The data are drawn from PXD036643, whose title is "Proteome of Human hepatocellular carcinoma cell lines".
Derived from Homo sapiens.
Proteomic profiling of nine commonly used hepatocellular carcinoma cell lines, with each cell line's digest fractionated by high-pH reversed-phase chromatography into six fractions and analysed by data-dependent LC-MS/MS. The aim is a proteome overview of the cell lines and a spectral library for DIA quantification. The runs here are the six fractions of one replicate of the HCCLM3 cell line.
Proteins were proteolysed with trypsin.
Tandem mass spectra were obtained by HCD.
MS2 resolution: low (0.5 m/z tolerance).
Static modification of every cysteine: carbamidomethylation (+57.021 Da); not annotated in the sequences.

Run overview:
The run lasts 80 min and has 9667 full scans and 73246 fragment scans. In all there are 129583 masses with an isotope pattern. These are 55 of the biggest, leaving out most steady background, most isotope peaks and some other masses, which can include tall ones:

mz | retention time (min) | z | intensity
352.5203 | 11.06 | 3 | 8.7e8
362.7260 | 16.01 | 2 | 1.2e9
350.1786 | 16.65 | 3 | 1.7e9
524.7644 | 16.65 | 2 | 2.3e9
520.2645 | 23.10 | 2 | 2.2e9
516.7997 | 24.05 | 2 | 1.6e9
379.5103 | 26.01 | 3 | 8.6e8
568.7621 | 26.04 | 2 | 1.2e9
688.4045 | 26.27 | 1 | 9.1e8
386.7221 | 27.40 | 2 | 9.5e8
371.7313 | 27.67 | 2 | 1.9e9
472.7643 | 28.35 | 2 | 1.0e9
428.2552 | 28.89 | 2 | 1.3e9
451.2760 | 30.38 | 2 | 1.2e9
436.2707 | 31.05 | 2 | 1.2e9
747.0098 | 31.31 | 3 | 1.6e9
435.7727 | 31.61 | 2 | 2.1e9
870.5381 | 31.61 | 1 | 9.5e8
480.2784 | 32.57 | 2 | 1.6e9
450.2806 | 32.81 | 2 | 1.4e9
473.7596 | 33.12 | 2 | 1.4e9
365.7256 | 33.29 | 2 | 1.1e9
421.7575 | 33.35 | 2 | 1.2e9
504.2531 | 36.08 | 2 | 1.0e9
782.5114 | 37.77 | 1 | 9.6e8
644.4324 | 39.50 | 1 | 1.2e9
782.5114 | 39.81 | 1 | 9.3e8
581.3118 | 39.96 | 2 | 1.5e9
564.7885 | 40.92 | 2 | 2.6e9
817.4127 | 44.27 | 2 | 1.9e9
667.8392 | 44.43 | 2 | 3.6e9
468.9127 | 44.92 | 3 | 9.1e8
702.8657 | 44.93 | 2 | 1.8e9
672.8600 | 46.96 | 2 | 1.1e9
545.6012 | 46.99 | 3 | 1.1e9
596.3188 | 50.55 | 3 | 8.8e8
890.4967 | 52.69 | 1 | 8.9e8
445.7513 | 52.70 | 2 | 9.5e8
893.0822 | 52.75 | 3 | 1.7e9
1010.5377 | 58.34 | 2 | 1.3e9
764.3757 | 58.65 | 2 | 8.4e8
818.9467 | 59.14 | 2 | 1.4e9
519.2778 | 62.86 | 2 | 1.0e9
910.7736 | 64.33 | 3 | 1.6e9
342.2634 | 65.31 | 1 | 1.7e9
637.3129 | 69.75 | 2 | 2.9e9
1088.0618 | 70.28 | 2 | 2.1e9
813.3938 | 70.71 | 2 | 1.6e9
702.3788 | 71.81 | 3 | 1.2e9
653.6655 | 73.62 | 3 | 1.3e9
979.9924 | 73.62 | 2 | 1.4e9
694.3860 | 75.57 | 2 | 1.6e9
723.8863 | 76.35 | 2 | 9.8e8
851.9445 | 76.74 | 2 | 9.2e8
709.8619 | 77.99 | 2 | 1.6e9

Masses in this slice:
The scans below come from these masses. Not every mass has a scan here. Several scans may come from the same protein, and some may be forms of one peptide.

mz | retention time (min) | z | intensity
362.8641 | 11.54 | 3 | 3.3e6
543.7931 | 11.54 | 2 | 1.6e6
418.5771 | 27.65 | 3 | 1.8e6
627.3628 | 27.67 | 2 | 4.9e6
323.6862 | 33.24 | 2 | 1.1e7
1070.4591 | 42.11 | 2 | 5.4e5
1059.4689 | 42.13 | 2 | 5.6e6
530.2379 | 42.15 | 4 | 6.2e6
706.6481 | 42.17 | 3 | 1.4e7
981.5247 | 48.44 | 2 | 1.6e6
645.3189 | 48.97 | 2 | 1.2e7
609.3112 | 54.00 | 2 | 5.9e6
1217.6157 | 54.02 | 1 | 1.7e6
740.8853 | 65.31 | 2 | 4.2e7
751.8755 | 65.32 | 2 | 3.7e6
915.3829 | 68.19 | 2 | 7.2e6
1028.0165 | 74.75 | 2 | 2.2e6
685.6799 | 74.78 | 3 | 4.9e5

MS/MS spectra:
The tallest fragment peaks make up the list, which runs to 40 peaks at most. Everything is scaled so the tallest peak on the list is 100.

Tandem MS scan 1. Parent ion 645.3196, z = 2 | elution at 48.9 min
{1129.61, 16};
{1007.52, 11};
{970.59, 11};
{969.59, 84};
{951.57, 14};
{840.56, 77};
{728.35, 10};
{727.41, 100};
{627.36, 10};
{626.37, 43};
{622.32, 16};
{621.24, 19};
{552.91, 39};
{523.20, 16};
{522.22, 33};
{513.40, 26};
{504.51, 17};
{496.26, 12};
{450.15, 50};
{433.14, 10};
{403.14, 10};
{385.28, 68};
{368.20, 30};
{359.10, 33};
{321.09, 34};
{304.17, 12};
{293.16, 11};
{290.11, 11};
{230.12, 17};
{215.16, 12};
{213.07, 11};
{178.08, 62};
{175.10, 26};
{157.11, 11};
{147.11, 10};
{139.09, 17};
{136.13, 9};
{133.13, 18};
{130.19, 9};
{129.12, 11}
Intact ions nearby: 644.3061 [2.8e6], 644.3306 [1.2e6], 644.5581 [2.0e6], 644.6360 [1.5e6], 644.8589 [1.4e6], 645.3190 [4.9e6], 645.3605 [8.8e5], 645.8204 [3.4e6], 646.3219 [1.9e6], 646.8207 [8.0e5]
Fragment ions: 175.10 y1 +R, 385.28 y3 +PL, 513.40 y4 +Q, 626.37 y5 +L, 727.41 y6 +T, 840.56 y7 +L, 969.59 y8 +E, 1129.61 y9 +C, 321.09 b2 +CC, 450.15 b3 +E, 157.11 y1-H2O, 368.20 y3-NH3, 496.26 y4-NH3, 951.57 y8-H2O, 433.14 b3-NH3, 133.13 a1, 293.16 a2, 627.36 y5+i, 728.35 y6+i, 970.59 y8+i
Possible peptides:
1) CCELTLQPLR: 99%
Protein: Uroporphyrinogen decarboxylase (UROD, P06132)

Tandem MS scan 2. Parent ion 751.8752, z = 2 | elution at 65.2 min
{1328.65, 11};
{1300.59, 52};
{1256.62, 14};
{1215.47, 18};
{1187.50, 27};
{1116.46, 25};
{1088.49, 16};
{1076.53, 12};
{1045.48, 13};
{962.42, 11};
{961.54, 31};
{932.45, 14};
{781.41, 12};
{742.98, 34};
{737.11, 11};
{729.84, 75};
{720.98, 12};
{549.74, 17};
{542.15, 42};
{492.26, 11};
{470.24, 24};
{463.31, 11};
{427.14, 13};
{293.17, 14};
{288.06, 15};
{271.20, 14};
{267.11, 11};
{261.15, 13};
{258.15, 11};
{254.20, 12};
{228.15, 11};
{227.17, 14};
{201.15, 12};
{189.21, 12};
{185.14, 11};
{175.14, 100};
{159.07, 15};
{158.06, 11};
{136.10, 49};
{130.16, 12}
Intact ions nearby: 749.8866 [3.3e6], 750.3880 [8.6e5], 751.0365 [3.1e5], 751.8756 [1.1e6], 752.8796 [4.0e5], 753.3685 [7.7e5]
Fragment ions: 175.14 y1 +R, 288.06 y2 +L, 961.54 y8, 1076.53 y9 +D, 189.21 b2 +TS, 427.14 b4 +SE(na), 542.15 b5 +D, 932.45 b8 +NLY, 1045.48 b9 +L, 1116.46 b10 +A, 1215.47 b11 +V, 1328.65 b12 +L, 158.06 y1-NH3, 271.20 y2-NH3, 258.15 b3-H2O, 1088.49 a10, 1187.50 a11, 1300.59 a12, 742.98 parent-H2O^2, 136.10 immonium Y, 962.42 y8+i
Possible peptides:
1) TSSEDNLYLAVLR + a sodium ion in place of a proton (+21.982 Da) (site open): 90%
Protein: Isoform 4 of Plectin (PLEC, Q15149-4)

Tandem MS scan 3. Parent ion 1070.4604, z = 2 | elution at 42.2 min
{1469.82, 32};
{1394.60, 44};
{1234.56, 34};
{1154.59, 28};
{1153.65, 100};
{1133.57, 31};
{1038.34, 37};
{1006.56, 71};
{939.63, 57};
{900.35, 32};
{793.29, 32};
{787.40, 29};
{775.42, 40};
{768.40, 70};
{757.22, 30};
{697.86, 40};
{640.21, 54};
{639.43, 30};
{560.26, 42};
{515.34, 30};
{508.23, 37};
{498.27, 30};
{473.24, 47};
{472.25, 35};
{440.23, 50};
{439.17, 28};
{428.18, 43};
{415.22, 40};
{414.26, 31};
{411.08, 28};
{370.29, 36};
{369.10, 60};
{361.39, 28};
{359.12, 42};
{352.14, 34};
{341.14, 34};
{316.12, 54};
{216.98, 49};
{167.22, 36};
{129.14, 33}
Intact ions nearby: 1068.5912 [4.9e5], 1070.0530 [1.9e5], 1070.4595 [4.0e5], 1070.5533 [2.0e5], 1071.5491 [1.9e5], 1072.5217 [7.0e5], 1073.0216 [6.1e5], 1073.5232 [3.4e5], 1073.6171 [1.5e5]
Fragment ions: 473.24 y4, 560.26 y5 +S, 1133.57 y9, 1234.56 y10 +T, 793.29 b7, 1394.60 b12, 697.86 b12^2, 129.14 y1-H2O, 439.17 b4-NH3, 775.42 b7-H2O, 428.18 a4
Possible peptides:
1) CTGHSSYITHLDWSPDNK + a sodium ion in place of a proton (+21.982 Da) (site open): 40%
Protein: Echinoderm microtubule-associated protein-like 4 (EML4, Q9HC35), if the peptide is right

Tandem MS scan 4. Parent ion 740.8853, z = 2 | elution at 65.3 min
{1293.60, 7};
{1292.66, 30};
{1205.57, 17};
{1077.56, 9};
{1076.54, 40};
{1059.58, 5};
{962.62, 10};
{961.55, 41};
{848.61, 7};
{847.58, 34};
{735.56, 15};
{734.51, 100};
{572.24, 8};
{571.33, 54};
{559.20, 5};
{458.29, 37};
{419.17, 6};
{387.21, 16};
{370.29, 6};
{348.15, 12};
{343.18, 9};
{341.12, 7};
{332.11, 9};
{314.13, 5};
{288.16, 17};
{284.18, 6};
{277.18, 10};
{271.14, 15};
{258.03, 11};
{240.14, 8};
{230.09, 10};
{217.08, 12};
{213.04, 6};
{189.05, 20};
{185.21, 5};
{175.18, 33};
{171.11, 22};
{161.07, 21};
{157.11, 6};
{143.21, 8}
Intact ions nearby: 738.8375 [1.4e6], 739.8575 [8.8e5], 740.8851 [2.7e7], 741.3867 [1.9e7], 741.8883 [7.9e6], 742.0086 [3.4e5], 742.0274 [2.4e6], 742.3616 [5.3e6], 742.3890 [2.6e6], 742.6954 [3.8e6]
Against scan 2, the neutral mass is about 21.98 Da lighter. Shared peaks include that scan's b2, y1, y2, y8 and y9.
Fragment ions: 175.18 y1 +R, 288.16 y2 +L, 387.21 y3 +V, 458.29 y4 +A, 571.33 y5 +L, 734.51 y6 +Y, 847.58 y7 +L, 961.55 y8 +N, 1076.54 y9 +D, 1205.57 y10 +E, 1292.66 y11 +S, 189.05 b2 +TS, 157.11 y1-H2O, 271.14 y2-NH3, 370.29 y3-NH3, 1059.58 y9-NH3, 171.11 b2-H2O, 258.03 b3-H2O, 161.07 a2, 572.24 y5+i, 735.56 y6+i, 848.61 y7+i, 962.62 y8+i, 1077.56 y9+i, 1293.60 y11+i
Possible peptides:
1) TSSEDNLYLAVLR: 99%
Protein: Isoform 4 of Plectin (PLEC, Q15149-4)

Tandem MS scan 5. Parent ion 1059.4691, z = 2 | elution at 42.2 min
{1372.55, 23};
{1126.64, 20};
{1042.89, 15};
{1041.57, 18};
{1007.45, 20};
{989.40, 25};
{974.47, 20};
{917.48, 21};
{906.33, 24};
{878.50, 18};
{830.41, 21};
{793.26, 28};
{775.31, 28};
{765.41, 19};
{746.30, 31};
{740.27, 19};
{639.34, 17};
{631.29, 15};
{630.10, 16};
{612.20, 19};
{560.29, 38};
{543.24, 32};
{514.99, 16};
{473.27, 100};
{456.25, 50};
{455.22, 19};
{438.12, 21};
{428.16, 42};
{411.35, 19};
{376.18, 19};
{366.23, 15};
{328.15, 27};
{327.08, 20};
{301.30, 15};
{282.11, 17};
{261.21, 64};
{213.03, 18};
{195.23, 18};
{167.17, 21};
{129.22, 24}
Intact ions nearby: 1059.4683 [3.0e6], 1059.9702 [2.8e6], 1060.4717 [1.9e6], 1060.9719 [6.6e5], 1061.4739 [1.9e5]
Fragment ions: 261.21 y2 +NK, 376.18 y3 +D, 473.27 y4 +P, 560.29 y5 +S, 746.30 y6 +W, 974.47 y8 +LD, 456.25 b4, 543.24 b5 +S, 630.10 b6 +S, 793.26 b7 +Y, 906.33 b8 +I, 1007.45 b9 +T, 1372.55 b12 +HLD, 129.22 y1-H2O, 455.22 y4-H2O, 438.12 b4-H2O, 612.20 b6-H2O, 775.31 b7-H2O, 989.40 b9-H2O, 428.16 a4, 765.41 a7, 878.50 a8
Possible peptides:
1) CTGHSSYITHLDWSPDNK: 99%
Protein: Echinoderm microtubule-associated protein-like 4 (EML4, Q9HC35)

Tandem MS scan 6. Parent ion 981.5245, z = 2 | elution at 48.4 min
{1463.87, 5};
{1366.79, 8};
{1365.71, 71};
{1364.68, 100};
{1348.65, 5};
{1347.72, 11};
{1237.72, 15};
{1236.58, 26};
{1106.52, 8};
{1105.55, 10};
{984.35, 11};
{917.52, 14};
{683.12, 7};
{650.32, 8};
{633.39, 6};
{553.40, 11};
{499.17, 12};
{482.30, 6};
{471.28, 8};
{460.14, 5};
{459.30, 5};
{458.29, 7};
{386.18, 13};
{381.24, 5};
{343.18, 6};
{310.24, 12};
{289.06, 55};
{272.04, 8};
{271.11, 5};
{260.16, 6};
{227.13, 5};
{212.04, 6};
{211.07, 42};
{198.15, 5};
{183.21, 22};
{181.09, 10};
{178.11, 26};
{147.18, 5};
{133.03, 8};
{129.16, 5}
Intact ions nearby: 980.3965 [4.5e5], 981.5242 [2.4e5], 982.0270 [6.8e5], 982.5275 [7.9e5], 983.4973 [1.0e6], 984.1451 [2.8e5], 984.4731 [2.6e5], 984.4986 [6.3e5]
Fragment ions: 147.18 y1 +K, 260.16 y2 +L, 460.14 y4 +AE, 984.35 y9, 1364.68 y13, 683.12 y13^2, 1463.87 y14 +V, 289.06 b2 +CQ, 386.18 b3 +P, 499.17 b4 +L, 129.16 y1-H2O, 1347.72 y13-NH3, 271.11 b2-H2O, 272.04 b2-NH3, 482.30 b4-NH3, 133.03 a1, 471.28 a4, 1348.65 y13-NH3+i, 1365.71 y13+i
Possible peptides:
1) CQPLVPGPELRPSAAELK: 90%
Protein: LIM domain-containing protein 1 (LIMD1, Q9UGP4)

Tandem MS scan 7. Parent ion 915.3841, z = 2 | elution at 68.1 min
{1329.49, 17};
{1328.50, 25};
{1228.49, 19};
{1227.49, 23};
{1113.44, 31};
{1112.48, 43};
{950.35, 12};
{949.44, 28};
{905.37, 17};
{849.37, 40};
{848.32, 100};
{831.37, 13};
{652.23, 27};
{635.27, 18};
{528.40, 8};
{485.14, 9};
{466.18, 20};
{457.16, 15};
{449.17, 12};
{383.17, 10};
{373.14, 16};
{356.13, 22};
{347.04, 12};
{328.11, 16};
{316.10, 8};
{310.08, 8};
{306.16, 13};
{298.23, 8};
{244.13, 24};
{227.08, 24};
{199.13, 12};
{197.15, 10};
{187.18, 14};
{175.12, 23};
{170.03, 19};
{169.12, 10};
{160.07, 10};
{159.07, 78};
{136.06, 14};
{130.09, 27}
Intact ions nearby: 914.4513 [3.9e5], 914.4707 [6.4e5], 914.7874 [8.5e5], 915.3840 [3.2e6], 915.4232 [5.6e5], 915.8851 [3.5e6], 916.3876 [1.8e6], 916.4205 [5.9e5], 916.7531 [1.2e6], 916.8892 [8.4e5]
Fragment ions: 175.12 y1 +R, 306.16 y2 +M, 466.18 y3 +C, 652.23 y4 +W, 848.32 y6 +PV, 949.44 y7 +T, 1112.48 y8 +Y, 1227.49 y9 +D, 1328.50 y10 +T, 244.13 b2 +WG, 373.14 b3 +E, 449.17 y3-NH3, 635.27 y4-NH3, 831.37 y6-NH3, 227.08 b2-NH3, 356.13 b3-NH3, 485.14 b4-NH3, 136.06 immonium Y, 849.37 y6+i, 950.35 y7+i, 1113.44 y8+i, 1228.49 y9+i, 1329.49 y10+i
Possible peptides:
1) WGEETDYTPVWCMR: 99%
Protein: Uroporphyrinogen decarboxylase (UROD, P06132)

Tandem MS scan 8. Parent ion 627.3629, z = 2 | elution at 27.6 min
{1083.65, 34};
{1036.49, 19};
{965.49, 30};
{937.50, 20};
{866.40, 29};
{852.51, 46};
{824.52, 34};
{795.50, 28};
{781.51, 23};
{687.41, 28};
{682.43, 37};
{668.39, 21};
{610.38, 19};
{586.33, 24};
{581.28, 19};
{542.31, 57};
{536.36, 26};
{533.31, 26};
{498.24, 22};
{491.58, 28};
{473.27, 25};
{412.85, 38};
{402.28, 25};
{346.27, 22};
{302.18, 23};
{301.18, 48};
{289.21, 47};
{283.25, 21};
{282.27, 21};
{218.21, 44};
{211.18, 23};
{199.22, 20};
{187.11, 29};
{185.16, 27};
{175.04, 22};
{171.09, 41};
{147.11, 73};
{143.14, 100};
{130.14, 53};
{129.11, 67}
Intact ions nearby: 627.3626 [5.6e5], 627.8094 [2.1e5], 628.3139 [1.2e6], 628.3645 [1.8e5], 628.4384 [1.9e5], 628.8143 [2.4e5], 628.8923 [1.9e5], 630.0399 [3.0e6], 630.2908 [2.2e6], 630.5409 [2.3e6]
Fragment ions: 147.11 y1 +K, 218.21 y2 +A, 289.21 y3 +A, 402.28 y4 +L, 473.27 y5 +A, 586.33 y6 +L, 687.41 y7 +T, 824.52 y8 +H, 412.85 y8^2, 1083.65 y11 +TGT, 542.31 y11^2, 171.09 b2 +AV, 668.39 b7, 781.51 b8 +L, 852.51 b9 +A, 965.49 b10 +L, 1036.49 b11 +A, 129.11 y1-H2O, 533.31 y11-H2O^2, 143.14 a2, 301.18 a4
Possible peptides:
1) AVTGTHTLALAAK: 99%
Protein: Translation initiation factor eIF2B subunit beta (EIF2B2, P49770)

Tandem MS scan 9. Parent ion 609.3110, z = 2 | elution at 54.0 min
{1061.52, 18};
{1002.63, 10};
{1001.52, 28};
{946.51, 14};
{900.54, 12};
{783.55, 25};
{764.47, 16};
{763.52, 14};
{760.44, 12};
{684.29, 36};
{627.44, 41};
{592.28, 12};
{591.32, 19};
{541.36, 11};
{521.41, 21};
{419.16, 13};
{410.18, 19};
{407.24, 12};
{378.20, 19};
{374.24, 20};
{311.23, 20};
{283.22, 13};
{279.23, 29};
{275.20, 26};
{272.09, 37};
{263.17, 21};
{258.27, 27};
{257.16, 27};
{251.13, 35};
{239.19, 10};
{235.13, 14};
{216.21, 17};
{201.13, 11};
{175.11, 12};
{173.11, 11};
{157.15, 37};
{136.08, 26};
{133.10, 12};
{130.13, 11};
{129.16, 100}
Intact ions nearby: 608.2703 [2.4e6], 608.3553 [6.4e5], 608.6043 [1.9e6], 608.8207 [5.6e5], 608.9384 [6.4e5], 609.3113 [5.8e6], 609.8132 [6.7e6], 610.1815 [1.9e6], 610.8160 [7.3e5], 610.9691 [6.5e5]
Fragment ions: 275.20 y2 +QK, 374.24 y3 +V, 521.41 y4 +F, 684.29 y5 +Y, 783.55 y6 +V, 946.51 y7 +Y, 1061.52 y8 +D, 157.15 b2 +GV, 272.09 b3 +D, 257.16 y2-H2O, 129.16 a2, 407.24 a4, 136.08 immonium Y
Possible peptides:
1) GVDYVYFVQK: 99%
Protein: SEC14-like protein 1 (SEC14L1, Q92503)

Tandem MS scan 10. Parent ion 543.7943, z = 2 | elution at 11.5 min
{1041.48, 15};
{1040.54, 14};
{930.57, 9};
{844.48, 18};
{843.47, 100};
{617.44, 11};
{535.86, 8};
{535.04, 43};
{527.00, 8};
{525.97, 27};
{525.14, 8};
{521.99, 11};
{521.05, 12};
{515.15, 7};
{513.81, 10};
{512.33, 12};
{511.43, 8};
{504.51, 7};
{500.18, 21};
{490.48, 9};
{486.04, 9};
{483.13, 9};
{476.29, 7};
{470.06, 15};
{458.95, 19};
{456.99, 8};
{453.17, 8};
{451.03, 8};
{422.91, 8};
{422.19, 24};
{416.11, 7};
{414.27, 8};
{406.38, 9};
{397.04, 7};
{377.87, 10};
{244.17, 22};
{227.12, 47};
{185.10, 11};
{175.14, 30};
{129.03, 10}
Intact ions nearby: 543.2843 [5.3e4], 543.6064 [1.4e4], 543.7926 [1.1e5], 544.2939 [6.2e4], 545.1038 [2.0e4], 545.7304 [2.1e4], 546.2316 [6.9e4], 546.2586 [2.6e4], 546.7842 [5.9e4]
Fragment ions: 175.14 y1 +R, 843.47 y7, 422.19 y7^2, 244.17 b2 +SR, 617.44 b5 +PYL, 377.87 b6^2 +H, 406.38 b7^2 +G, 456.99 b8^2 +T, 453.17 y4-NH3, 227.12 b2-NH3, 476.29 a4, 535.04 parent-H2O^2, 844.48 y7+i
Possible peptides:
1) SRPYLHGTR: 99%
Protein: LIM domain-containing protein 1 (LIMD1, Q9UGP4)

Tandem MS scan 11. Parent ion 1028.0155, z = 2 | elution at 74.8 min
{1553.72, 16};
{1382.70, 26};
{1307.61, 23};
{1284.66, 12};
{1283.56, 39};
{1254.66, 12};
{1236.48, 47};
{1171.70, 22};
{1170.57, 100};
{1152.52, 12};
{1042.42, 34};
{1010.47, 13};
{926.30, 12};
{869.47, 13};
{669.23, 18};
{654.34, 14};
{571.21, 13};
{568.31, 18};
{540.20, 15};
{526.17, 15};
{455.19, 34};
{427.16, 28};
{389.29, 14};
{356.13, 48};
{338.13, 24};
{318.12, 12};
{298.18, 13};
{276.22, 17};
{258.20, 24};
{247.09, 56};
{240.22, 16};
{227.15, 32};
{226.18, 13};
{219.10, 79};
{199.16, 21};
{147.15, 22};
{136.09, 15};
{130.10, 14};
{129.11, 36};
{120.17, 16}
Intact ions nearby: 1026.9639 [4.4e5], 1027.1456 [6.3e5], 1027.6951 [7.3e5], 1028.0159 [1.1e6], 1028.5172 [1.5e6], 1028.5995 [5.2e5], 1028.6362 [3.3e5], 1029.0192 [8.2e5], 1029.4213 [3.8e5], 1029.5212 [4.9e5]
Fragment ions: 147.15 y1 +K, 276.22 y2 +E, 389.29 y3 +L, 926.30 y8, 1170.57 y10 +PF, 1283.56 y11 +L, 1382.70 y12 +V, 869.47 y15^2 +PEE, 247.09 b2 +FV, 318.12 b3 +A, 1553.72 b14, 129.11 y1-H2O, 258.20 y2-H2O, 1152.52 y10-H2O, 526.17 b5-H2O, 219.10 a2, 1171.70 y10+i, 1284.66 y11+i
Possible peptides:
1) FVAPEEVLPFTEGDILEK with a sodium ion in place of a proton (+21.982 Da) (unlocalised): 90%
Protein: Translation initiation factor eIF2B subunit beta (EIF2B2, P49770)

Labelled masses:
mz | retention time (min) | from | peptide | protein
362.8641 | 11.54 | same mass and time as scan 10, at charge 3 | SRPYLHGTR | LIMD1
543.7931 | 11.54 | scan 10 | SRPYLHGTR | LIMD1
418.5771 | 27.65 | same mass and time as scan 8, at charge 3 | AVTGTHTLALAAK | EIF2B2
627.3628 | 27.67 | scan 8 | AVTGTHTLALAAK | EIF2B2
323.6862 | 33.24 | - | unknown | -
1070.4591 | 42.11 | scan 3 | CTGHSSYITHLDWSPDNK, carrying a sodium ion in place of a proton (+21.982 Da) at an undetermined site (only a guess) | EML4, if the peptide is right
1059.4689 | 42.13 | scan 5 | CTGHSSYITHLDWSPDNK | EML4
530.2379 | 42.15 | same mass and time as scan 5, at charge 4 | CTGHSSYITHLDWSPDNK | EML4
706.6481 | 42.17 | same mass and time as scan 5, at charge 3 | CTGHSSYITHLDWSPDNK | EML4
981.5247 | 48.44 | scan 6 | CQPLVPGPELRPSAAELK | LIMD1
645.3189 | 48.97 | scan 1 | CCELTLQPLR | UROD
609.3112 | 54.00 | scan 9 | GVDYVYFVQK | SEC14L1
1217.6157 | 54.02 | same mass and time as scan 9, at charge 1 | GVDYVYFVQK | SEC14L1
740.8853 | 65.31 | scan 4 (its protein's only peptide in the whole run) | TSSEDNLYLAVLR | PLEC (rests on one peptide)
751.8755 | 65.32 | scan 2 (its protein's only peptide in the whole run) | TSSEDNLYLAVLR plus a sodium ion in place of a proton (+21.982 Da), site not determined | PLEC (rests on one peptide)
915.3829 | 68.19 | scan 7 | WGEETDYTPVWCMR | UROD
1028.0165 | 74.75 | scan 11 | FVAPEEVLPFTEGDILEK with a sodium ion in place of a proton (+21.982 Da); the site is not settled | EIF2B2
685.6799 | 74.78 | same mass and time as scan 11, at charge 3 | FVAPEEVLPFTEGDILEK and a sodium ion in place of a proton (+21.982 Da), position not fixed by the fragments | EIF2B2

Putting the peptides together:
- Scans 1 and 7: 2 peptides of Uroporphyrinogen decarboxylase (UROD, P06132). These scans cover residues 24-37 and 65-74 of its 367 residues.
- Scans 6 and 10: 2 peptides of LIM domain-containing protein 1 (LIMD1, Q9UGP4). These scans cover residues 134-142 and 431-448 of its 676 residues.
- Scans 8 and 11: 2 peptides of Translation initiation factor eIF2B subunit beta (EIF2B2, P49770). These scans cover residues 247-259 and 288-305 of its 351 residues.